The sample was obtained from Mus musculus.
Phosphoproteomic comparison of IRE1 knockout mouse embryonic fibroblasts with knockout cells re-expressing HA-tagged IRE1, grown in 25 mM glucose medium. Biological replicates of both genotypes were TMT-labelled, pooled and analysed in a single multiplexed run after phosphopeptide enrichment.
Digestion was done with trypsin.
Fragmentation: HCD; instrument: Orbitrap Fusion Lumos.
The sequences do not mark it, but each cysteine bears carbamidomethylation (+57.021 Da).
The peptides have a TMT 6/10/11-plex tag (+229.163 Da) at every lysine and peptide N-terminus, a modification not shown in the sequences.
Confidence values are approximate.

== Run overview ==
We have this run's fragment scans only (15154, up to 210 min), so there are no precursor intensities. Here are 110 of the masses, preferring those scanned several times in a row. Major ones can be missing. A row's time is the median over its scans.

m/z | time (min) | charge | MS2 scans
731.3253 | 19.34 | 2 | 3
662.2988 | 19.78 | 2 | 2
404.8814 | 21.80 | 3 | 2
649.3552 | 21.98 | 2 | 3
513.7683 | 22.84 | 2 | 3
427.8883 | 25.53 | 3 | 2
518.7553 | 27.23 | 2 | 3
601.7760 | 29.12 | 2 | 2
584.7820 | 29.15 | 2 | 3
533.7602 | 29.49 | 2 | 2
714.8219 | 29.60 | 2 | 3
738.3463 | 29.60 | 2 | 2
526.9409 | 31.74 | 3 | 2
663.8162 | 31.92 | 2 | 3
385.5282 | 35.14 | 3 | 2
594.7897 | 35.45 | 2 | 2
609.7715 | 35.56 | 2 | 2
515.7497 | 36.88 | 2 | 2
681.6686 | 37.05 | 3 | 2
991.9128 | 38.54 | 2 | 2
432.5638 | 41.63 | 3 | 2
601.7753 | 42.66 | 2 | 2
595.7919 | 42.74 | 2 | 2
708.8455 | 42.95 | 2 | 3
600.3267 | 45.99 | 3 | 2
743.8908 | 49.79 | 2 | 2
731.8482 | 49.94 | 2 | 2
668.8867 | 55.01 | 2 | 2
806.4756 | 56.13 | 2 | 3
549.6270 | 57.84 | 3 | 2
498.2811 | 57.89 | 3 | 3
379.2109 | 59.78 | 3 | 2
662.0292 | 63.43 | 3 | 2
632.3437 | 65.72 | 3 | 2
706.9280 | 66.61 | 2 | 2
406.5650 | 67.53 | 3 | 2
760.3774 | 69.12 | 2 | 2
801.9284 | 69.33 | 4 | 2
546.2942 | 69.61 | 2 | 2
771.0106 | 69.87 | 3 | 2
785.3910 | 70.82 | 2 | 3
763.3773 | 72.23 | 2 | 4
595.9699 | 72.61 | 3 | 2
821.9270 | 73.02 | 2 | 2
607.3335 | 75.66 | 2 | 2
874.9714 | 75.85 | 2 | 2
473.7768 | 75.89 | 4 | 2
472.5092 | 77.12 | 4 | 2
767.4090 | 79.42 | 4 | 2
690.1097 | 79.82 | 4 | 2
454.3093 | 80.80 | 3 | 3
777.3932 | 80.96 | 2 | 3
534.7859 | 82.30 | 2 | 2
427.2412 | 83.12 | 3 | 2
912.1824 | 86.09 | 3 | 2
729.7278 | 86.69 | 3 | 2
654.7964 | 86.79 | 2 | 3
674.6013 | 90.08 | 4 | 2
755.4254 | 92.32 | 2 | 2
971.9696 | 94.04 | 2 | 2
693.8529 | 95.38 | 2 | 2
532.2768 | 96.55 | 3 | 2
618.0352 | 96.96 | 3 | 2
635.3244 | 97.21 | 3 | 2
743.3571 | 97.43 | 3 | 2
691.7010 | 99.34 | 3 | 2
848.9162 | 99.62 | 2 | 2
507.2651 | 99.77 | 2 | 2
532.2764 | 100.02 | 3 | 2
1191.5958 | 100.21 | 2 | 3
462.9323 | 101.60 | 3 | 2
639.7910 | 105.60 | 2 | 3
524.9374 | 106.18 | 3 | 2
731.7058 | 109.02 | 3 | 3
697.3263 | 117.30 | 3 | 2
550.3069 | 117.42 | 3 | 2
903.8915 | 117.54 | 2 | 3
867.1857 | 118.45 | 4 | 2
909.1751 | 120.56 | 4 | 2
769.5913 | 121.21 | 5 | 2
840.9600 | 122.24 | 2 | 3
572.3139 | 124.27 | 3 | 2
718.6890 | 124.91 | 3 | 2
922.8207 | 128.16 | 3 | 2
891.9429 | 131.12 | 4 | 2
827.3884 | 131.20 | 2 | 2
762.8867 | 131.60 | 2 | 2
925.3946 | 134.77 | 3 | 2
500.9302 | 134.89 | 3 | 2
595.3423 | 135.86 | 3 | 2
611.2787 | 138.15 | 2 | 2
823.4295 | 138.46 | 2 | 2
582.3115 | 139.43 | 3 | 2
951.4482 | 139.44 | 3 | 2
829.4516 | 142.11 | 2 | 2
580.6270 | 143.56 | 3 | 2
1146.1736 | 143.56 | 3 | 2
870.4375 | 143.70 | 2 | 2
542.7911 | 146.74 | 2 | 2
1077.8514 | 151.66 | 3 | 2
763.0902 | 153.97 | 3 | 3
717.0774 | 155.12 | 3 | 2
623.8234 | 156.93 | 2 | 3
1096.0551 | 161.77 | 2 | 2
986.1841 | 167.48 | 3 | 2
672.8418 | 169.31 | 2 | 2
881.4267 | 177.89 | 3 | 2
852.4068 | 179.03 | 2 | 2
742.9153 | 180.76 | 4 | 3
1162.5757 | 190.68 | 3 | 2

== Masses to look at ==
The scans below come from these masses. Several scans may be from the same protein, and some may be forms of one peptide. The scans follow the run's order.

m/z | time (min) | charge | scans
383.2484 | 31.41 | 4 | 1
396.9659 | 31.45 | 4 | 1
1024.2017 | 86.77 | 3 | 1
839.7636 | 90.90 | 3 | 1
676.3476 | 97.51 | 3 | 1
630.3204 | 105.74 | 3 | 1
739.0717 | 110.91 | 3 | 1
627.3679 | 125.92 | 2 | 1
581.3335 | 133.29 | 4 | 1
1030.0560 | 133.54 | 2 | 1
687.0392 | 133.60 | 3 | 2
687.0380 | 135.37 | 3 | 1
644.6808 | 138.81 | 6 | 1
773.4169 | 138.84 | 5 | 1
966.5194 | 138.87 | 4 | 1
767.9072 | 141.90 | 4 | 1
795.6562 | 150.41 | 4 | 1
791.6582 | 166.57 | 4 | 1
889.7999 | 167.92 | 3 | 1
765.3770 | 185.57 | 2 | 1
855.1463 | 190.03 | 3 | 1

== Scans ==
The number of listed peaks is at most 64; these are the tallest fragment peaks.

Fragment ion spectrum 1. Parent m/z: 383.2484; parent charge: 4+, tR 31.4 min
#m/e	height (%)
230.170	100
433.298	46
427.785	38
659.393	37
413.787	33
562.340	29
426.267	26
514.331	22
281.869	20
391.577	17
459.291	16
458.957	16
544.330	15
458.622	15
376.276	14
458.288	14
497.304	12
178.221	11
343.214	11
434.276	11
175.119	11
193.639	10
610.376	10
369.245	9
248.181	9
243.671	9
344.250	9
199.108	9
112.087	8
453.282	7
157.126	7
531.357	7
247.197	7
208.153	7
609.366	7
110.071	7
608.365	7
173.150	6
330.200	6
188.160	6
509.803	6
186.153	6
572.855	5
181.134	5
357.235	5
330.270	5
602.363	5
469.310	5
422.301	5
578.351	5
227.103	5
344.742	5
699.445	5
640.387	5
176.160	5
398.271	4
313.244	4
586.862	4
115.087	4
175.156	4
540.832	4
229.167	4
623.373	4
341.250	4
Proposed sequence: RGAKPEGK (confidence 99%)
From: Condensin complex subunit 1 (Ncapd2, Q8K2Z4)
Fragment assignments:
m/z 112.087: Imm-R-NH3
m/z 193.639: b1++
m/z 230.170: cleaved tag
m/z 330.200: y4++
m/z 376.276: y1
m/z 426.267: b2-NH3
m/z 427.785: b4-NH3++
m/z 433.298: y2
m/z 497.304: b3-NH3
m/z 514.331: b3
m/z 540.832: b6-NH3++
m/z 544.330: y3-H2O
m/z 562.340: y3
m/z 572.855: y7++
m/z 659.393: y4

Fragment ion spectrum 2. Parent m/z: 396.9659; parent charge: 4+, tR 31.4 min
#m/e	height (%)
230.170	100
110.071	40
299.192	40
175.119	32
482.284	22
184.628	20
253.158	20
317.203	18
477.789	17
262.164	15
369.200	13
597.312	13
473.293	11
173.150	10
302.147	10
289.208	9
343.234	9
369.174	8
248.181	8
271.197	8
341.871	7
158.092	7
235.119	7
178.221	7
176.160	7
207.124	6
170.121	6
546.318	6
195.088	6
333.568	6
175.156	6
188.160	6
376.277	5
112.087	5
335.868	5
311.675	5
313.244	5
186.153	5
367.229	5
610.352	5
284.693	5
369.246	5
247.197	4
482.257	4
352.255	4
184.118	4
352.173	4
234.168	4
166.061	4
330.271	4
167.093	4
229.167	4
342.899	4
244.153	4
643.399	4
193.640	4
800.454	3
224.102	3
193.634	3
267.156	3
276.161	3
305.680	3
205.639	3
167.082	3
Proposed sequence: S[+79.9663]PHKDLGHR (confidence 99%)
From: UBX domain-containing protein 7 (Ubxn7, Q6P5G6)
Fragment assignments:
m/z 110.071: Imm-H
m/z 112.087: Imm-R-NH3
m/z 158.092: y1-NH3
m/z 175.119: y1
m/z 230.170: cleaved tag
m/z 267.156: b3-H3PO4++
m/z 352.173: y3-NH3
m/z 369.174: a1
m/z 369.200: y3
m/z 477.789: y6++
m/z 482.284: y4
m/z 546.318: y7++
m/z 597.312: y5
m/z 610.352: HKD internal
m/z 643.399: KDLG internal

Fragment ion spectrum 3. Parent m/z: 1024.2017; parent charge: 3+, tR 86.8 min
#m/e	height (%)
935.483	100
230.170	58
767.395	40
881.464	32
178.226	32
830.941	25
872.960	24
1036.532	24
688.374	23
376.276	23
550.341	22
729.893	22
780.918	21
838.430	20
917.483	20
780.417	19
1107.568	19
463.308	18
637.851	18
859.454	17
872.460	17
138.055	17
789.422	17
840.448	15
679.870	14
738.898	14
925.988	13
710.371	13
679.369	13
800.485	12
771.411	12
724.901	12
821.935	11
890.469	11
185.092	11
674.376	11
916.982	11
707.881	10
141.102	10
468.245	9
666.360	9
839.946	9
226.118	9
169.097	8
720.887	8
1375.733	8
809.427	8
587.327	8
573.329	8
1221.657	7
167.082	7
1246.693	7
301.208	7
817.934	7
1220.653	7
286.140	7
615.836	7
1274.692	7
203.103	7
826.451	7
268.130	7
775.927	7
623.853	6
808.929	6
Proposed sequence: AQRPSTTTTTTTTTTALATPAGCSSK (confidence 90%)
From: Nucleoporin NUP188 (Nup188, Q6ZQH8)
Fragment assignments:
m/z 141.102: PA-CO internal
m/z 167.082: PS-H2O internal
m/z 169.097: PA internal
m/z 185.092: PS internal
m/z 203.103: TT internal
m/z 226.118: PAG internal
m/z 230.170: cleaved tag
m/z 268.130: PST-H2O internal
m/z 286.140: PST internal
m/z 301.208: b1
m/z 376.276: y1
m/z 463.308: y2
m/z 468.245: y7++
m/z 550.341: y3
m/z 587.327: b9++
m/z 637.851: b10++
m/z 679.369: b11-H2O++
m/z 679.870: b11-H2O++ M+1
m/z 688.374: b11++
m/z 710.371: y4
m/z 729.893: b12-H2O++
m/z 738.898: b12++
m/z 767.395: y5
m/z 780.417: b13-H2O++
m/z 780.918: b13-H2O++ M+1
m/z 789.422: b13++
m/z 830.941: b14-H2O++
m/z 838.430: y6
m/z 839.946: b14++
m/z 840.448: b14++ M+1
m/z 881.464: b15-H2O++
m/z 890.469: b15++
m/z 916.982: b16-H2O++
m/z 917.483: b16-H2O++ M+1
m/z 925.988: b16++
m/z 935.483: y7
m/z 1036.532: y8
m/z 1107.568: y9
m/z 1220.653: y10
m/z 1221.657: y10 M+1
m/z 1246.693: a10
m/z 1274.692: b10
m/z 1375.733: b11

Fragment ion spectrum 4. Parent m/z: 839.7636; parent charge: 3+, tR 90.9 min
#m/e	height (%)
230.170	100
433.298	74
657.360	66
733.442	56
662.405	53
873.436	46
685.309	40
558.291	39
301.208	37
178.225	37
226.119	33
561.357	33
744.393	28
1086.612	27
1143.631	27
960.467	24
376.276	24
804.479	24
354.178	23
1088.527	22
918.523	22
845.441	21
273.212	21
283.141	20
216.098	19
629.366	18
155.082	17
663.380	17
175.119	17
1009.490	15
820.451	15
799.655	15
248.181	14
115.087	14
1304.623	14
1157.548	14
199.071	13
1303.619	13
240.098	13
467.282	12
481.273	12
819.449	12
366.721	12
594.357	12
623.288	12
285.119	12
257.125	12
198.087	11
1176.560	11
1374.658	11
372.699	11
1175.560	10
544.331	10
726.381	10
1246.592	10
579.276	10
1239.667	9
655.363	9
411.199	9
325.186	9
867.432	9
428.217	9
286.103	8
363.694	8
Proposed sequence: APCVSESQSAGAGPANAATQGK (confidence 99%)
From: PALM2-AKAP2 fusion protein (Pakap, O54931)
Fragment assignments:
m/z 155.082: GP internal
m/z 198.087: SQ-H2O internal
m/z 216.098: SQ internal
m/z 226.119: AGP internal
m/z 230.170: cleaved tag
m/z 257.125: ANA internal
m/z 273.212: a1
m/z 283.141: PAN internal
m/z 301.208: b1
m/z 354.178: PANA internal
m/z 376.276: y1
m/z 433.298: y2
m/z 544.331: y3-NH3
m/z 558.291: b3
m/z 561.357: y3
m/z 629.366: a4
m/z 657.360: b4
m/z 662.405: y4
m/z 726.381: b5-H2O
m/z 733.442: y5
m/z 744.393: b5
m/z 804.479: y6
m/z 845.441: a6
m/z 873.436: b6
m/z 918.523: y7
m/z 960.467: b7
m/z 1086.612: y9
m/z 1088.527: b8
m/z 1143.631: y10
m/z 1157.548: b9-H2O
m/z 1175.560: b9
m/z 1176.560: b9 M+1
m/z 1246.592: b10
m/z 1303.619: b11
m/z 1304.623: b11 M+1
m/z 1374.658: b12

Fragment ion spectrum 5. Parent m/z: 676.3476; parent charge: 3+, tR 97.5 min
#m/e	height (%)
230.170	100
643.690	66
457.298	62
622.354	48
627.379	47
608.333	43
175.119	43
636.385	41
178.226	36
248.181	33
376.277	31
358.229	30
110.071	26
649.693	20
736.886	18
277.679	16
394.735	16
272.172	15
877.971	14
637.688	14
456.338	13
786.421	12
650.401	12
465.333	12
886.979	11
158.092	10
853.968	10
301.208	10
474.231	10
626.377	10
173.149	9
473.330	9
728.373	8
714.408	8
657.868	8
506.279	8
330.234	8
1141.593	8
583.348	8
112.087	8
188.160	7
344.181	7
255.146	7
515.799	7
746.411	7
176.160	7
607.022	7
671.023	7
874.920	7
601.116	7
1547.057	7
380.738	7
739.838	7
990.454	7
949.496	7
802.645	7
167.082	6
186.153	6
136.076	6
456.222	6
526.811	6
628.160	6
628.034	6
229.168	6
Proposed sequence: QVPPHIELSRS[+79.9663]PSDR (confidence 75%); else QVPPHIELS[+79.9663]RSPSDR (confidence 10%); else anything else (confidence 15%)
From: PALM2-AKAP2 fusion protein (Pakap, O54931)
Fragment assignments (best match):
m/z 110.071: Imm-H
m/z 112.087: Imm-R-NH3
m/z 158.092: y1-NH3
m/z 175.119: y1
m/z 230.170: cleaved tag
m/z 330.234: a1
m/z 358.229: b1
m/z 394.735: b5++
m/z 456.222: y4-H2O
m/z 457.298: b2
m/z 474.231: y4
m/z 515.799: b7++
m/z 643.690: p-H3PO4+++
m/z 736.886: y13-H3PO4++
m/z 786.421: y14-H3PO4++
m/z 877.971: b14-H3PO4++
m/z 1141.593: y10-H3PO4

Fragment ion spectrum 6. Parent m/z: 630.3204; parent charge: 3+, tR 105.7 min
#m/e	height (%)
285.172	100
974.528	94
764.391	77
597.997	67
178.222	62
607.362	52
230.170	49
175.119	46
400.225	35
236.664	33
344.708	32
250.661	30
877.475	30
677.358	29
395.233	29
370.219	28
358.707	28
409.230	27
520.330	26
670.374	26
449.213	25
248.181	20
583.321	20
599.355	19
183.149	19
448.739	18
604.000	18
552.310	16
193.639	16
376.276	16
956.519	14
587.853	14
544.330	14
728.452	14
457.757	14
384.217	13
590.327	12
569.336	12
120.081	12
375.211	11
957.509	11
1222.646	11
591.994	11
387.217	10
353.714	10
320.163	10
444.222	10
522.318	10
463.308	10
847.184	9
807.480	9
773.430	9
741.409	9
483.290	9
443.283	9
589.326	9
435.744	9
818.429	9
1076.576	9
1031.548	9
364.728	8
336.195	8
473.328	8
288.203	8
Proposed sequence: RNS[+79.9663]FTPLSSSNTIR (confidence 99%)
From: 6-phosphofructo-2-kinase/fructose-2,6-bisphosphatase 2 (Pfkfb2, P70265)
Fragment assignments:
m/z 120.081: Imm-F
m/z 175.119: y1
m/z 193.639: b1++
m/z 230.170: cleaved tag
m/z 250.661: b2++
m/z 285.172: b3-H3PO4++
m/z 288.203: y2
m/z 358.707: b4-H3PO4++
m/z 409.230: b5-H3PO4++
m/z 449.213: b5-H2O++
m/z 457.757: b6-H3PO4++
m/z 483.290: b2-NH3
m/z 569.336: b3-H3PO4
m/z 590.327: y5
m/z 677.358: y6
m/z 764.391: y7
m/z 877.475: y8
m/z 956.519: y9-H2O
m/z 957.509: y9-NH3
m/z 974.528: y9
m/z 1222.646: y11

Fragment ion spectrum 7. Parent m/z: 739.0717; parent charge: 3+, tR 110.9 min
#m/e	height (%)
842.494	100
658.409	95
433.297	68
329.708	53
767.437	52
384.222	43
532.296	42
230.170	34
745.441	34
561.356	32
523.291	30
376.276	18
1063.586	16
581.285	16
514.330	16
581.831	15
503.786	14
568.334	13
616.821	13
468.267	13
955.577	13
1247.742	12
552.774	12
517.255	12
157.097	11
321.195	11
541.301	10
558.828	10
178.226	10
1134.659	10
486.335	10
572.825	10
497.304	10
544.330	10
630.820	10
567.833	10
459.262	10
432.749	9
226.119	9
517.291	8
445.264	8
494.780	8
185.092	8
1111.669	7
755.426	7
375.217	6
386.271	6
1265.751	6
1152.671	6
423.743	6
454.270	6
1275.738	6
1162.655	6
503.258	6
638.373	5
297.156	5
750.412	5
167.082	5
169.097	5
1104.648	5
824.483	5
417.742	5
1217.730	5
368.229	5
Proposed sequence: RGAPSS[+79.9663]PAAGVLPSPQGK (confidence 90%); else RGAPS[+79.9663]SPAAGVLPSPQGK (confidence 10%)
From: Nucleoporin NUP188 (Nup188, Q6ZQH8)
Fragment assignments (best match):
m/z 157.097: GV internal
m/z 167.082: PS-H2O internal
m/z 169.097: AP internal
m/z 185.092: PS internal
m/z 226.119: PQ internal
m/z 230.170: cleaved tag
m/z 297.156: PAAG internal
m/z 321.195: y4-NH3++
m/z 329.708: y4++
m/z 376.276: y1
m/z 384.222: b6-H3PO4++
m/z 386.271: b1
m/z 432.749: b7-H3PO4++
m/z 433.297: y2
m/z 468.267: b8-H3PO4++
m/z 486.335: a3
m/z 497.304: b3-NH3
m/z 503.786: b9-H3PO4++
m/z 514.330: b3
m/z 517.255: b8++
m/z 532.296: b10-H3PO4++
m/z 544.330: y3-NH3
m/z 552.774: b9++
m/z 561.356: y3
m/z 581.285: b10++
m/z 581.831: b11-H3PO4++
m/z 630.820: b11++
m/z 638.373: b12-H3PO4++
m/z 658.409: y4
m/z 745.441: y5
m/z 767.437: b6-H3PO4
m/z 824.483: y6-H2O
m/z 842.494: y6
m/z 955.577: y7
m/z 1063.586: b10-H3PO4
m/z 1111.669: y9
m/z 1162.655: b11-H3PO4
m/z 1275.738: b12-H3PO4

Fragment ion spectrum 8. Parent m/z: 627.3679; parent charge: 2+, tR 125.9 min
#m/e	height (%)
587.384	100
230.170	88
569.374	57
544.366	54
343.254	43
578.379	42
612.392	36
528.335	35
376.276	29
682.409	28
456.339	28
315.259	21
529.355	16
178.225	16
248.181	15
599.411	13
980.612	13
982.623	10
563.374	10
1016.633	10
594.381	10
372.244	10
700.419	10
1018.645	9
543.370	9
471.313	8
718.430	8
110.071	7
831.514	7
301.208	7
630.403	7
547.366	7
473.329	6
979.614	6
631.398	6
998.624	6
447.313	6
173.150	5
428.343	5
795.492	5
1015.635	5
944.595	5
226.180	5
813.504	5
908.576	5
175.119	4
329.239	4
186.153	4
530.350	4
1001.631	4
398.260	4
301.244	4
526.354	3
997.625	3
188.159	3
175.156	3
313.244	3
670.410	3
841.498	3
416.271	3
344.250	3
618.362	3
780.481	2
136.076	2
Proposed sequence: LLSS[+79.9663]PAK (confidence 85%); else LLS[+79.9663]SPAK (confidence 10%)
From: DNA repair protein REV1 (Rev1, Q920Q2)
Fragment assignments (best match):
m/z 230.170: cleaved tag
m/z 315.259: a1
m/z 343.254: b1
m/z 376.276: y1
m/z 428.343: a2
m/z 447.313: y2
m/z 456.339: b2
m/z 526.354: y3-H2O
m/z 543.370: b3
m/z 544.366: y3
m/z 578.379: p-H3PO4++
m/z 612.392: b4-H3PO4
m/z 618.362: p-H2O++
m/z 700.419: y5-H3PO4
m/z 780.481: b6-H3PO4
m/z 813.504: y6-H3PO4

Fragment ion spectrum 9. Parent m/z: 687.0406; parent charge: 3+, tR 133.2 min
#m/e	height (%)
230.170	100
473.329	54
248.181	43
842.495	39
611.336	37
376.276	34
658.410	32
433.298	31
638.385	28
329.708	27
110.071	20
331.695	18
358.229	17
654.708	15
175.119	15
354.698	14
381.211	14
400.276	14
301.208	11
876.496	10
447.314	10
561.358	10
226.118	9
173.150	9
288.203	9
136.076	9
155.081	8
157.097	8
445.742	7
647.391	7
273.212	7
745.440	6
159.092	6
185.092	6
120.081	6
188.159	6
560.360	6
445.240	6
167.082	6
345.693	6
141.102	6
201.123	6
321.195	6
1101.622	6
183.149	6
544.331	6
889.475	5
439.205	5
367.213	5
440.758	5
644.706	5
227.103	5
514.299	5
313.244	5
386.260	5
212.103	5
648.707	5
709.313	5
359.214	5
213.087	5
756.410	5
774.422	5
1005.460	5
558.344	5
Relative to scan 7, the neutral mass is about 156.09 Da lighter. The peaks in common include scan 7's y1, y2, y3, y4, y4++, y5 and y6. Shifted by that mass: that scan's b3 to 358.229 (b2 here).
Proposed sequence: GAPSS[+79.9663]PAAGVLPSPQGK (confidence 60%); else GAPS[+79.9663]SPAAGVLPSPQGK (confidence 40%)
From: Nucleoporin NUP188 (Nup188, Q6ZQH8)
Fragment assignments (best match):
m/z 230.170: cleaved tag
m/z 321.195: y4-NH3++
m/z 329.708: y4++
m/z 358.229: b2
m/z 376.276: y1
m/z 433.298: y2
m/z 544.331: y3-NH3
m/z 561.358: y3
m/z 611.336: b5-H3PO4
m/z 658.410: y4
m/z 709.313: b5
m/z 745.440: y5
m/z 842.495: y6
m/z 1005.460: b9

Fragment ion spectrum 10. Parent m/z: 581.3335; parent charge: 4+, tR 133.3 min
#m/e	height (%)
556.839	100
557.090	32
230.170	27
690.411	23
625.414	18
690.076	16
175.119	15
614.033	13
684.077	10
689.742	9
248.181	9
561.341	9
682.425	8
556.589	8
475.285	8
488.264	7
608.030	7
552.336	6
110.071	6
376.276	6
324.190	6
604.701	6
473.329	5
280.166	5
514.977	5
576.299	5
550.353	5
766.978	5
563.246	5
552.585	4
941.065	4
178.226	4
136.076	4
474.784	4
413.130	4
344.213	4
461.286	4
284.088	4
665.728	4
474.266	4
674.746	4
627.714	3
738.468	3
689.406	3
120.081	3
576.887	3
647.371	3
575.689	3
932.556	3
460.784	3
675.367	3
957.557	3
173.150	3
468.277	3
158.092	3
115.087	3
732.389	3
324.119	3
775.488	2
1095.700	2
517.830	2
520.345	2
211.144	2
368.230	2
Proposed sequence: NYS[+79.9663]VGSRPLKPLSPLR (confidence 98%)
From: 6-phosphofructo-2-kinase/fructose-2,6-bisphosphatase 2 (Pfkfb2, P70265)
Fragment assignments:
m/z 136.076: Imm-Y
m/z 158.092: y1-NH3
m/z 175.119: y1
m/z 230.170: cleaved tag
m/z 344.213: b1
m/z 368.230: y3-NH3
m/z 488.264: b7-H3PO4++
m/z 520.345: y7++
m/z 550.353: y13+++
m/z 556.839: p-H3PO4++++
m/z 557.090: p-H3PO4++++ M+1
m/z 576.299: b3-H3PO4
m/z 576.887: y8++
m/z 625.414: y9++
m/z 675.367: b4-H3PO4
m/z 682.425: y6
m/z 732.389: b5-H3PO4
m/z 738.468: y11-NH3++
m/z 766.978: y12-NH3++
m/z 775.488: y12++
m/z 941.065: y15-H3PO4++

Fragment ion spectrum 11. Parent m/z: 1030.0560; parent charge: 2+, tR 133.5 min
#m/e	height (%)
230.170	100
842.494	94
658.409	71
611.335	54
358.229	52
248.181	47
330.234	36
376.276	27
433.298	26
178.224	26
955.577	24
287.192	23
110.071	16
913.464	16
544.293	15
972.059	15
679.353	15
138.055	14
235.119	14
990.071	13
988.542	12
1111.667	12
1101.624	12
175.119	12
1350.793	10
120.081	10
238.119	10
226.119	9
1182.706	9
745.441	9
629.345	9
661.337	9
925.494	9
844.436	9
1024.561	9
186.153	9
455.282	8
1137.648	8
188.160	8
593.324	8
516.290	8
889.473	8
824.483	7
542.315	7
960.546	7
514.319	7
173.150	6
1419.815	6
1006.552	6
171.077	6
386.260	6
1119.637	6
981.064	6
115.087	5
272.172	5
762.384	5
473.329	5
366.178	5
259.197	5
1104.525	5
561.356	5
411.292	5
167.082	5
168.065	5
Compared with scan 7, this peptide measures about 156.10 Da lighter. Shared peaks include that scan's y1, y2, y3, y4, y5, y6, y7 and y9. Moved by the same mass: scan 7's b3 to 358.229 (b2 here).
Proposed sequence: GAPSS[+79.9663]PAAGVLPSPQGK (confidence 99%)
From: Nucleoporin NUP188 (Nup188, Q6ZQH8)
Fragment assignments:
m/z 226.119: PQ internal
m/z 230.170: cleaved tag
m/z 259.197: a1
m/z 287.192: b1
m/z 330.234: a2
m/z 358.229: b2
m/z 376.276: y1
m/z 433.298: y2
m/z 455.282: b3
m/z 514.319: a4
m/z 542.315: b4
m/z 561.356: y3
m/z 611.335: b5-H3PO4
m/z 658.409: y4
m/z 745.441: y5
m/z 824.483: y6-H2O
m/z 842.494: y6
m/z 955.577: y7
m/z 981.064: p-H3PO4++
m/z 1006.552: b10-H3PO4
m/z 1104.525: b10
m/z 1111.667: y9
m/z 1119.637: b11-H3PO4
m/z 1182.706: y10
m/z 1350.793: y12
m/z 1419.815: y13-H3PO4

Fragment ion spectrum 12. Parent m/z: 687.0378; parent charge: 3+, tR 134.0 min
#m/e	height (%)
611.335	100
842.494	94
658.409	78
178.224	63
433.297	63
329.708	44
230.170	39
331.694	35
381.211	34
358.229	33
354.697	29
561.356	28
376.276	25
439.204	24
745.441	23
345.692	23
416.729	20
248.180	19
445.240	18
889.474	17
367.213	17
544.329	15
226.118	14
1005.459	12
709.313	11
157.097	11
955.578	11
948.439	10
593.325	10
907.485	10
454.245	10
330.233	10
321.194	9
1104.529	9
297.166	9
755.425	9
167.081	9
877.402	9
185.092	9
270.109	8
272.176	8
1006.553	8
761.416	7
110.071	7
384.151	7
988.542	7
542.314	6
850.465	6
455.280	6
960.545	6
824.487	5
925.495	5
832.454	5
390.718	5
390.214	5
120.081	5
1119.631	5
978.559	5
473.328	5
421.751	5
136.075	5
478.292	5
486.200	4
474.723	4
Same neutral mass as scan 11, at another charge and at about the same time. Shared peaks include that scan's b10, y1, y2, y3, y4, y5, y6 and y7.
Proposed sequence: GAPSS[+79.9663]PAAGVLPSPQGK (confidence 95%)
From: Nucleoporin NUP188 (Nup188, Q6ZQH8)
Fragment assignments:
m/z 157.097: GV internal
m/z 167.081: PS-H2O internal
m/z 185.092: PS internal
m/z 226.118: PQ internal
m/z 230.170: cleaved tag
m/z 321.194: y4-NH3++
m/z 329.708: y4++
m/z 330.233: a2
m/z 358.229: b2
m/z 376.276: y1
m/z 421.751: y6++
m/z 433.297: y2
m/z 455.280: b3
m/z 478.292: y7++
m/z 542.314: b4
m/z 544.329: y3-NH3
m/z 561.356: y3
m/z 611.335: b5-H3PO4
m/z 658.409: y4
m/z 709.313: b5
m/z 745.441: y5
m/z 824.487: y6-H2O
m/z 842.494: y6
m/z 850.465: b8-H3PO4
m/z 877.402: b7
m/z 907.485: b9-H3PO4
m/z 948.439: b8
m/z 955.578: y7
m/z 1005.459: b9
m/z 1006.553: b10-H3PO4
m/z 1104.529: b10
m/z 1119.631: b11-H3PO4

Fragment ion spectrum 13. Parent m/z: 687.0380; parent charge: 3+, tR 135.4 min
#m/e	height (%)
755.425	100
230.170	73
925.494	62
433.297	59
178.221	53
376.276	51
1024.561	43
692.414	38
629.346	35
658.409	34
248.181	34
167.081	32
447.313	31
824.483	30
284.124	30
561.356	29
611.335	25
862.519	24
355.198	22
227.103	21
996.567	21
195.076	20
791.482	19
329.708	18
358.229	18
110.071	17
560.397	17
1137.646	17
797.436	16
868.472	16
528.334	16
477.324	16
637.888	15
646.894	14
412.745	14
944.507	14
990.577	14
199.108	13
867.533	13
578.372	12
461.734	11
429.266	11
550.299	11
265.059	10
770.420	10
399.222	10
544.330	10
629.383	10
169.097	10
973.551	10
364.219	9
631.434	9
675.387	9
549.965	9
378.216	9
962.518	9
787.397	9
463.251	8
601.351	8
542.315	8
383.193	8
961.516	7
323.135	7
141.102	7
Same precursor as scan 12. A modification may sit on another residue here, which would move the fragments between the two sites. The peaks in common include scan 12's b2, b4, y1, y2, y3, y4 and y4++.
Proposed sequence: GAPSSPAAGVLPS[+79.9663]PQGK (confidence 99%)
From: Nucleoporin NUP188 (Nup188, Q6ZQH8)
Fragment assignments:
m/z 230.170: cleaved tag
m/z 329.708: y4++
m/z 358.229: b2
m/z 364.219: y5-H3PO4++
m/z 376.276: y1
m/z 412.745: y6-H3PO4++
m/z 433.297: y2
m/z 461.734: y6++
m/z 542.315: b4
m/z 544.330: y3-NH3
m/z 561.356: y3
m/z 601.351: a5
m/z 611.335: b5-H2O
m/z 629.346: b5
m/z 658.409: y4
m/z 797.436: b7
m/z 824.483: y6-H3PO4
m/z 868.472: b8
m/z 925.494: b9
m/z 996.567: a10
m/z 1024.561: b10
m/z 1137.646: b11

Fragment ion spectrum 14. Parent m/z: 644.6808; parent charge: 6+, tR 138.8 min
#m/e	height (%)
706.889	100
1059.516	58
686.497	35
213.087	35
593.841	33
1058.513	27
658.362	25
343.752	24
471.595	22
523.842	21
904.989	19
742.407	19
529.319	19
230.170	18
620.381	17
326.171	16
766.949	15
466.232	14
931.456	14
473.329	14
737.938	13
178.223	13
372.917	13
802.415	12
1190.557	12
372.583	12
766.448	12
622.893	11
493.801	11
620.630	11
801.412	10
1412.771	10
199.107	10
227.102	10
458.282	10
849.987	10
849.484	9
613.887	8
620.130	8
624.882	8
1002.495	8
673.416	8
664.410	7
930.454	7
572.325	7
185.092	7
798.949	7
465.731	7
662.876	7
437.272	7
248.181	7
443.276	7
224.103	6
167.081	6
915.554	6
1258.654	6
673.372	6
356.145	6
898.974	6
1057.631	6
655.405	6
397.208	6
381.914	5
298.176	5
Proposed sequence: VKPPPS[+79.9663]PTTEGPSLQPDLAPEEAAGTQRPK (confidence 98%)
From: PALM2-AKAP2 fusion protein (Pakap, O54931)
Fragment assignments:
m/z 167.081: PS-H2O internal
m/z 185.092: PS internal
m/z 199.107: PT internal
m/z 213.087: PD internal
m/z 227.102: PE internal
m/z 230.170: cleaved tag
m/z 298.176: PSL internal
m/z 326.171: PDL internal
m/z 343.752: b2++
m/z 356.145: PEE internal
m/z 397.208: PDLA internal
m/z 458.282: y6++
m/z 471.595: y11+++
m/z 473.329: y2
m/z 493.801: y7++
m/z 523.842: b6-H3PO4++
m/z 529.319: y8++
m/z 593.841: y9++
m/z 622.893: b8-H3PO4++
m/z 658.362: y10++
m/z 662.876: b8-H2O++
m/z 673.416: b9-H3PO4++
m/z 686.497: b2
m/z 706.889: y11++
m/z 737.938: b10-H3PO4++
m/z 742.407: y12++
m/z 766.448: b11-H3PO4++
m/z 766.949: b11-H3PO4++ M+1
m/z 798.949: y13++
m/z 898.974: b13-NH3++
m/z 904.989: y15++
m/z 915.554: y6
m/z 1057.631: y8
m/z 1412.771: y11

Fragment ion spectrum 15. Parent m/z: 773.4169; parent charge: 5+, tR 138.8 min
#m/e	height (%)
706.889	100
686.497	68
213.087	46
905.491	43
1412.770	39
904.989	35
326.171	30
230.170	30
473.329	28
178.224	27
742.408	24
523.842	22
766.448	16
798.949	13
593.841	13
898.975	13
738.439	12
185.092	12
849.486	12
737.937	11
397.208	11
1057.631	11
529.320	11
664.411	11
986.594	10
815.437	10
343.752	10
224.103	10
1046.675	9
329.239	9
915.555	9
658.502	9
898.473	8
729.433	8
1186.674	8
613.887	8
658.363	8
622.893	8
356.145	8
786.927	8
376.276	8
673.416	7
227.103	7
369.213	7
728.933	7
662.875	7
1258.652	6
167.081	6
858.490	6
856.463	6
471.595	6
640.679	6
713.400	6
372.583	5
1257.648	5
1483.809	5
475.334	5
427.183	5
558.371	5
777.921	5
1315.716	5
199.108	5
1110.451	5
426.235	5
The same neutral mass as scan 14, in a different charge state and at about the same time. Shared peaks include that scan's y9++, y10++, y11, y11++, y11+++, y12++, y13++ and y15++.
Proposed sequence: VKPPPS[+79.9663]PTTEGPSLQPDLAPEEAAGTQRPK (confidence 99%)
From: PALM2-AKAP2 fusion protein (Pakap, O54931)
Fragment assignments:
m/z 167.081: PS-H2O internal
m/z 185.092: PS internal
m/z 199.108: PT internal
m/z 213.087: PD internal
m/z 227.103: PE internal
m/z 230.170: cleaved tag
m/z 326.171: PDL internal
m/z 329.239: b1
m/z 343.752: b2++
m/z 356.145: PEE internal
m/z 376.276: y1
m/z 397.208: PDLA internal
m/z 426.235: PSLQ internal
m/z 427.183: APEE internal
m/z 471.595: y11+++
m/z 473.329: y2
m/z 523.842: b6-H3PO4++
m/z 529.320: y8++
m/z 593.841: y9++
m/z 622.893: b8-H3PO4++
m/z 658.363: y10++
m/z 658.502: a2
m/z 662.875: b8-H2O++
m/z 673.416: b9-H3PO4++
m/z 686.497: b2
m/z 706.889: y11++
m/z 713.400: b9-H2O++
m/z 737.937: b10-H3PO4++
m/z 738.439: b10-H3PO4++ M+1
m/z 742.408: y12++
m/z 766.448: b11-H3PO4++
m/z 777.921: b10-H2O++
m/z 786.927: b10++
m/z 798.949: y13++
m/z 815.437: b11++
m/z 856.463: y14++
m/z 858.490: b13-H3PO4++
m/z 898.473: b13-H2O++
m/z 898.975: b13-H2O++ M+1
m/z 904.989: y15++
m/z 905.491: y15++ M+1
m/z 915.555: y6
m/z 986.594: y7
m/z 1046.675: b6-H3PO4
m/z 1057.631: y8
m/z 1186.674: y9
m/z 1315.716: y10
m/z 1412.770: y11
m/z 1483.809: y12

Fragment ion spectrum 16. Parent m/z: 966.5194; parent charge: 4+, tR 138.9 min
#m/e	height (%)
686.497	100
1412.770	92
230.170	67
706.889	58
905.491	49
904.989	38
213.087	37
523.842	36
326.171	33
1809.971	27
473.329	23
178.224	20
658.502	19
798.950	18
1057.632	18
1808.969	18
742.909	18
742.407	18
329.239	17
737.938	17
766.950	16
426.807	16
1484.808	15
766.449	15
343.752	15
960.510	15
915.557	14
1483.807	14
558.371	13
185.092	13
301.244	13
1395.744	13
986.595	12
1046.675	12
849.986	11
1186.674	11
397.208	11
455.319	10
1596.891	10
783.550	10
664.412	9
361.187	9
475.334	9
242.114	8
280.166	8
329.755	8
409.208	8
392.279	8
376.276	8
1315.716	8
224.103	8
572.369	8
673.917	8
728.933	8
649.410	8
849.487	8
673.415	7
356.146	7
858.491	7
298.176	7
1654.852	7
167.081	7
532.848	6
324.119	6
The same neutral mass as scan 15, in a different charge state and at about the same time. Shared peaks include that scan's y9, y10, y11, y11++, y12, y12++, y13++ and y15++.
Proposed sequence: VKPPPS[+79.9663]PTTEGPSLQPDLAPEEAAGTQRPK (confidence 98%)
From: PALM2-AKAP2 fusion protein (Pakap, O54931)
Fragment assignments:
m/z 167.081: PS-H2O internal
m/z 185.092: PS internal
m/z 213.087: PD internal
m/z 224.103: GPS-H2O internal
m/z 230.170: cleaved tag
m/z 242.114: GPS internal
m/z 280.166: PSL-H2O internal
m/z 298.176: PSL internal
m/z 301.244: a1
m/z 326.171: PDL internal
m/z 329.239: b1
m/z 343.752: b2++
m/z 356.146: PEE internal
m/z 376.276: y1
m/z 392.279: b3++
m/z 397.208: PDLA internal
m/z 455.319: y2-H2O
m/z 473.329: y2
m/z 523.842: b6-H3PO4++
m/z 572.369: b7-H3PO4++
m/z 658.502: a2
m/z 673.415: b9-H3PO4++
m/z 673.917: b9-H3PO4++ M+1
m/z 686.497: b2
m/z 706.889: y11++
m/z 737.938: b10-H3PO4++
m/z 742.407: y12++
m/z 742.909: y12++ M+1
m/z 766.449: b11-H3PO4++
m/z 766.950: b11-H3PO4++ M+1
m/z 783.550: b3
m/z 798.950: y13++
m/z 858.491: b13-H3PO4++
m/z 904.989: y15++
m/z 905.491: y15++ M+1
m/z 915.557: y6
m/z 960.510: y16-NH3++
m/z 986.595: y7
m/z 1046.675: b6-H3PO4
m/z 1057.632: y8
m/z 1186.674: y9
m/z 1315.716: y10
m/z 1395.744: y11-NH3
m/z 1412.770: y11
m/z 1483.807: y12
m/z 1484.808: y12 M+1
m/z 1596.891: y13
m/z 1808.969: y15
m/z 1809.971: y15 M+1

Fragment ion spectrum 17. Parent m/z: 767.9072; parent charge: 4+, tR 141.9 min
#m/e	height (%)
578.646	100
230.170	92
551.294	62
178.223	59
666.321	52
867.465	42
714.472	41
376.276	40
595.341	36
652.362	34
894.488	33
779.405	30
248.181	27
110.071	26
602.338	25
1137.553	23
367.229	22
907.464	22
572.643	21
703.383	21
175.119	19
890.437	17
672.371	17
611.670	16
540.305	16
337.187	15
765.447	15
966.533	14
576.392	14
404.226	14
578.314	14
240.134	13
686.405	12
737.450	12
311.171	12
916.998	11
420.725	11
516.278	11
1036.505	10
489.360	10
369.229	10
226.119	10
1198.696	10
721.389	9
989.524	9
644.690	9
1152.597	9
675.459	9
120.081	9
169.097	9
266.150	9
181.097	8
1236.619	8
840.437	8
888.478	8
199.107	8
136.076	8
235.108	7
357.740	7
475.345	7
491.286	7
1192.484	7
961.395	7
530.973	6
Proposed sequence: HLDGIEHTKEDVVTEQIDFSAAR (confidence 99%)
From: PALM2-AKAP2 fusion protein (Pakap, O54931)
Fragment assignments:
m/z 110.071: Imm-H
m/z 120.081: Imm-F
m/z 175.119: y1
m/z 230.170: cleaved tag
m/z 235.108: FS internal
m/z 367.229: b1
m/z 404.226: y4
m/z 516.278: b7++
m/z 540.305: b10+++
m/z 551.294: y5
m/z 578.646: b11+++
m/z 595.341: b3
m/z 602.338: KED internal
m/z 611.670: b12+++
m/z 644.690: b13+++
m/z 652.362: b4
m/z 666.321: y6
m/z 703.383: TKED internal
m/z 721.389: b15+++
m/z 737.450: a5
m/z 765.447: b5
m/z 779.405: y7
m/z 867.465: b11++
m/z 890.437: y8-NH3
m/z 894.488: b6
m/z 907.464: y8
m/z 916.998: b12++
m/z 966.533: b13++
m/z 1036.505: y9
m/z 1137.553: y10
m/z 1152.597: y18++
m/z 1236.619: y11

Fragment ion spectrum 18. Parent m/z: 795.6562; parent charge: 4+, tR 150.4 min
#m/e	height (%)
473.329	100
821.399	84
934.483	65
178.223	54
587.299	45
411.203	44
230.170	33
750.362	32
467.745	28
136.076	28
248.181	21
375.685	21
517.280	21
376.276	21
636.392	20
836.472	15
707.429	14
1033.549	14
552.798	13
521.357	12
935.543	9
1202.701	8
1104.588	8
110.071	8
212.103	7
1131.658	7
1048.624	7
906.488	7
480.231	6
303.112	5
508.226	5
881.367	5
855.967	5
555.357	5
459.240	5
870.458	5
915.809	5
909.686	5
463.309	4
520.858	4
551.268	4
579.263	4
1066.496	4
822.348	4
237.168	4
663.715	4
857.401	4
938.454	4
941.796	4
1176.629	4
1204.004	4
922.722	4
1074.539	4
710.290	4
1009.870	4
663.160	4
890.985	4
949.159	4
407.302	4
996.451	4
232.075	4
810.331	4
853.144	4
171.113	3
Proposed sequence: DGGQYALVAACAAGGQGHAM[+15.9949]IVEAYPK (confidence 99%)
From: Trifunctional enzyme subunit beta, mitochondrial (Hadhb, Q99JY0)
Fragment assignments:
m/z 110.071: Imm-H
m/z 136.076: Imm-Y
m/z 171.113: VA internal
m/z 230.170: cleaved tag
m/z 232.075: AC internal
m/z 237.168: y2++
m/z 303.112: AAC internal
m/z 376.276: y1
m/z 459.240: b3
m/z 473.329: y2
m/z 587.299: b4
m/z 636.392: y3
m/z 707.429: y4
m/z 750.362: b5
m/z 821.399: b6
m/z 836.472: y5
m/z 906.488: a7
m/z 934.483: b7
m/z 935.543: y6
m/z 1033.549: b8
m/z 1048.624: y7
m/z 1066.496: b20++
m/z 1104.588: b9
m/z 1131.658: y8-CH4SO
m/z 1202.701: y9-CH4SO

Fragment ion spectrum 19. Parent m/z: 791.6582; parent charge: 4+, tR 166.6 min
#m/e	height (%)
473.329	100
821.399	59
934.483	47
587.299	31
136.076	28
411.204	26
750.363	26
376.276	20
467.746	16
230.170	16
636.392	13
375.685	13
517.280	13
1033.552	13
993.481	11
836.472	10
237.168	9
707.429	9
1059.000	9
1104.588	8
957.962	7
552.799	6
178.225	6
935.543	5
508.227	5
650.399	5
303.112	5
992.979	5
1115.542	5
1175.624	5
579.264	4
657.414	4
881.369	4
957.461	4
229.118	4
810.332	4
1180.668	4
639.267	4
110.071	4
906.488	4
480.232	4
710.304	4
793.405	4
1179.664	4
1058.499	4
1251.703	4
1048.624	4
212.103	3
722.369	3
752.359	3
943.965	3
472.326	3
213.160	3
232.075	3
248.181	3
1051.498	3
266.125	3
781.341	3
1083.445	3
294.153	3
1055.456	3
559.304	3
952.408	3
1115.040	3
Compared with scan 18, the neutral mass is about 15.99 Da lighter. The peaks in common include that scan's y1, y2, y2++, y3, y4, y5, y6 and y7. Moved by the same mass, divided by the ion's charge: that scan's b20++ to 1058.499.
Proposed sequence: DGGQYALVAACAAGGQGHAMIVEAYPK (confidence 99%)
From: Trifunctional enzyme subunit beta, mitochondrial (Hadhb, Q99JY0)
Fragment assignments:
m/z 110.071: Imm-H
m/z 136.076: Imm-Y
m/z 213.160: LV internal
m/z 229.118: VE internal
m/z 230.170: cleaved tag
m/z 232.075: AC internal
m/z 237.168: y2++
m/z 266.125: GHA internal
m/z 303.112: AAC internal
m/z 376.276: y1
m/z 473.329: y2
m/z 559.304: a4
m/z 587.299: b4
m/z 636.392: y3
m/z 707.429: y4
m/z 722.369: a5
m/z 750.363: b5
m/z 793.405: a6
m/z 821.399: b6
m/z 836.472: y5
m/z 906.488: a7
m/z 934.483: b7
m/z 935.543: y6
m/z 957.461: b18++
m/z 957.962: b18++ M+1
m/z 992.979: b19++
m/z 993.481: b19++ M+1
m/z 1033.552: b8
m/z 1048.624: y7
m/z 1058.499: b20++
m/z 1104.588: b9
m/z 1115.040: b21++
m/z 1115.542: b21++ M+1
m/z 1175.624: b10
m/z 1179.664: y8
m/z 1180.668: y8 M+1

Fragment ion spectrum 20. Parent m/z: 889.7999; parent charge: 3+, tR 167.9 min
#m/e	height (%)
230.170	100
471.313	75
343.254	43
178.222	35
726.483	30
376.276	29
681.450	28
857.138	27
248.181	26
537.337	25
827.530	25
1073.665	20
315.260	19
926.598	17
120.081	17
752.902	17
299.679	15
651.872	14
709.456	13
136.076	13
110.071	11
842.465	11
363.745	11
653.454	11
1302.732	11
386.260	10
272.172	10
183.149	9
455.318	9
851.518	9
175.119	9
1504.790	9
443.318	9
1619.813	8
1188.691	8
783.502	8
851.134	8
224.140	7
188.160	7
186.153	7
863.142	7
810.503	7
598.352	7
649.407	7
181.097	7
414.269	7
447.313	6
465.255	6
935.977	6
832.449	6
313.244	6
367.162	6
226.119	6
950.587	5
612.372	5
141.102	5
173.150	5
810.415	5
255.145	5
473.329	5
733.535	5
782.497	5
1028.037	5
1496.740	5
Proposed sequence: LQPLTS[+79.9663]VDSDNDFVTPKPR (confidence 95%)
From: Condensin complex subunit 1 (Ncapd2, Q8K2Z4)
Fragment assignments:
m/z 120.081: Imm-F
m/z 175.119: y1
m/z 226.119: QP internal
m/z 230.170: cleaved tag
m/z 255.145: y2-NH3
m/z 272.172: y2
m/z 315.260: a1
m/z 343.254: b1
m/z 363.745: y4++
m/z 414.269: y5++
m/z 443.318: a2
m/z 455.318: PK internal
m/z 471.313: b2
m/z 537.337: y7++
m/z 651.872: y9++
m/z 653.454: a4
m/z 681.450: b4
m/z 709.456: y4-NH3
m/z 726.483: y4
m/z 752.902: y11++
m/z 782.497: b5
m/z 810.415: y12++
m/z 810.503: y5-NH3
m/z 827.530: y5
m/z 851.518: b6-H3PO4
m/z 857.138: p-H3PO4+++
m/z 926.598: y6
m/z 950.587: b7-H3PO4
m/z 1073.665: y7
m/z 1188.691: y8
m/z 1302.732: y9
m/z 1496.740: b12-H3PO4
m/z 1504.790: y11
m/z 1619.813: y12

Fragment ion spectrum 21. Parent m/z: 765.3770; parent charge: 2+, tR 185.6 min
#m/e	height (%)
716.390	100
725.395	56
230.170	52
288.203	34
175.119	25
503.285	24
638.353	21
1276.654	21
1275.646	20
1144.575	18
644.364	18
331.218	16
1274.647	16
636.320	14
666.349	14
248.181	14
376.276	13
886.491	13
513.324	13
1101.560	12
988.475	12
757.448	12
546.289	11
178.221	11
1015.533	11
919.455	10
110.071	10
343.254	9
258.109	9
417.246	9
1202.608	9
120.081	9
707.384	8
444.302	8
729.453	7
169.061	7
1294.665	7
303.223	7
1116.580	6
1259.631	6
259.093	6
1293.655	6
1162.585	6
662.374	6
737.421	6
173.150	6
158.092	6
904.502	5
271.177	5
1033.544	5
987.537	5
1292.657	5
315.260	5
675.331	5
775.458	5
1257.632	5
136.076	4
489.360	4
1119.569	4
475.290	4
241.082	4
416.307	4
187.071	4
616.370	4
Proposed sequence: TLS[+79.9663]MIEEEIR (confidence 99%)
From: PALM2-AKAP2 fusion protein (Pakap, O54931)
Fragment assignments:
m/z 158.092: y1-NH3
m/z 175.119: y1
m/z 230.170: cleaved tag
m/z 241.082: EE-H2O internal
m/z 259.093: EE internal
m/z 271.177: y2-NH3
m/z 288.203: y2
m/z 303.223: a1
m/z 331.218: b1
m/z 416.307: a2
m/z 417.246: y3
m/z 444.302: b2
m/z 513.324: b3-H3PO4
m/z 546.289: y4
m/z 644.364: b4-H3PO4
m/z 675.331: y5
m/z 716.390: p-H3PO4++
m/z 757.448: b5-H3PO4
m/z 886.491: b6-H3PO4
m/z 919.455: y7
m/z 988.475: y8-H3PO4
m/z 1015.533: b7-H3PO4
m/z 1101.560: y9-H3PO4
m/z 1144.575: b8-H3PO4

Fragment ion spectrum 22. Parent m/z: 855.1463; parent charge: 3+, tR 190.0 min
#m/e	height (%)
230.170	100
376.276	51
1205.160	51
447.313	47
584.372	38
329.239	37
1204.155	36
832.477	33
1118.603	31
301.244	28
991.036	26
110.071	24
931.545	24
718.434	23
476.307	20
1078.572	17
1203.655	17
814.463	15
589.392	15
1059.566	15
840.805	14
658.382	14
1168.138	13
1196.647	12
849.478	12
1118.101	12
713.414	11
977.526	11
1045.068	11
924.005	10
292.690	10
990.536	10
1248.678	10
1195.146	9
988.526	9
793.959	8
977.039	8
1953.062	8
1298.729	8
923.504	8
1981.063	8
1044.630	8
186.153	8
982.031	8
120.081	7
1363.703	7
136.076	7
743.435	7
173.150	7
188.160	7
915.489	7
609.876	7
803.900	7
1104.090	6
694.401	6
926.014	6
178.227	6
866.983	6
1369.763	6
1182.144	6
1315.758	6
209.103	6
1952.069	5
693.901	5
Proposed sequence: VFLENVIRDAVTYTEHAK (confidence 99%)
From: Histone H4 (H4c1, P62806)
Fragment assignments:
m/z 110.071: Imm-H
m/z 120.081: Imm-F
m/z 136.076: Imm-Y
m/z 209.103: HA internal
m/z 230.170: cleaved tag
m/z 292.690: y3++
m/z 301.244: a1
m/z 329.239: b1
m/z 376.276: y1
m/z 447.313: y2
m/z 476.307: b2
m/z 584.372: y3
m/z 589.392: b3
m/z 658.382: b9++
m/z 693.901: b10++
m/z 694.401: b10++ M+1
m/z 713.414: y4
m/z 718.434: b4
m/z 743.435: b11++
m/z 793.959: b12++
m/z 814.463: y5
m/z 832.477: b5
m/z 849.478: p-NH3+++
m/z 866.983: b13-NH3++
m/z 923.504: y14++
m/z 924.005: y14++ M+1
m/z 926.014: b14++
m/z 931.545: b6
m/z 977.526: y6
m/z 982.031: b15-NH3++
m/z 990.536: b15++
m/z 1044.630: b7
m/z 1078.572: y7
m/z 1118.101: y17++
m/z 1248.678: y9
m/z 1298.729: b9-NH3
m/z 1315.758: b9
m/z 1363.703: y10
m/z 1369.763: b10-NH3

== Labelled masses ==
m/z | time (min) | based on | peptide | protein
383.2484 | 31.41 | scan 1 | RGAKPEGK | Ncapd2
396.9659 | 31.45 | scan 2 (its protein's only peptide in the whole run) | S[+79.9663]PHKDLGHR | Ubxn7 (rests on one peptide)
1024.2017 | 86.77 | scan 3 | AQRPSTTTTTTTTTTALATPAGCSSK | Nup188
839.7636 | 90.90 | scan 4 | APCVSESQSAGAGPANAATQGK | Pakap
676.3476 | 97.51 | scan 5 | QVPPHIELSRS[+79.9663]PSDR (site uncertain) | Pakap
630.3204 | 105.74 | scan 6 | RNS[+79.9663]FTPLSSSNTIR | Pfkfb2
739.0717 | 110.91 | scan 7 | RGAPSS[+79.9663]PAAGVLPSPQGK (site uncertain) | Nup188
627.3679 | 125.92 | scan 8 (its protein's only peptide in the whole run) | LLSS[+79.9663]PAK (site uncertain) | Rev1 (rests on one peptide)
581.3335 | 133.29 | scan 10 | NYS[+79.9663]VGSRPLKPLSPLR | Pfkfb2
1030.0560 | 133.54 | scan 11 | GAPSS[+79.9663]PAAGVLPSPQGK | Nup188
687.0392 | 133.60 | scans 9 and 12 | GAPSS[+79.9663]PAAGVLPSPQGK | Nup188
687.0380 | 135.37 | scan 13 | GAPSSPAAGVLPS[+79.9663]PQGK | Nup188
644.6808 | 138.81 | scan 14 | VKPPPS[+79.9663]PTTEGPSLQPDLAPEEAAGTQRPK | Pakap
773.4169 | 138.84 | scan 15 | VKPPPS[+79.9663]PTTEGPSLQPDLAPEEAAGTQRPK | Pakap
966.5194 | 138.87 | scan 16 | VKPPPS[+79.9663]PTTEGPSLQPDLAPEEAAGTQRPK | Pakap
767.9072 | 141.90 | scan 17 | HLDGIEHTKEDVVTEQIDFSAAR | Pakap
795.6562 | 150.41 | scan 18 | DGGQYALVAACAAGGQGHAM[+15.9949]IVEAYPK | Hadhb
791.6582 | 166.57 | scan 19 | DGGQYALVAACAAGGQGHAMIVEAYPK | Hadhb
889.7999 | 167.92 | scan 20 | LQPLTS[+79.9663]VDSDNDFVTPKPR | Ncapd2
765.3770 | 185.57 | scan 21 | TLS[+79.9663]MIEEEIR | Pakap
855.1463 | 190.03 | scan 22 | VFLENVIRDAVTYTEHAK | H4c1

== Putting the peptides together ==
- Scans 1 and 20: 2 peptides of Condensin complex subunit 1 (Ncapd2, Q8K2Z4). These scans cover residues 1262-1269 and 1315-1333 of its 1392 residues.
- Scans 3, 7, 9, 11, 12 and 13: 3 peptides of Nucleoporin NUP188 (Nup188, Q6ZQH8). These scans cover residues 1518-1543 and 1714-1731 of its 1759 residues.
- Scans 4, 5, 14, 15, 16, 17 and 21: 5 peptides of PALM2-AKAP2 fusion protein (Pakap, O54931). These scans cover residues 306-320, 522-544, 610-631, 934-943 and 990-1019 of its 1089 residues.
- Scans 6 and 10: 2 peptides of 6-phosphofructo-2-kinase/fructose-2,6-bisphosphatase 2 (Pfkfb2, P70265). These scans cover residues 467-480 and 484-499 of its 519 residues.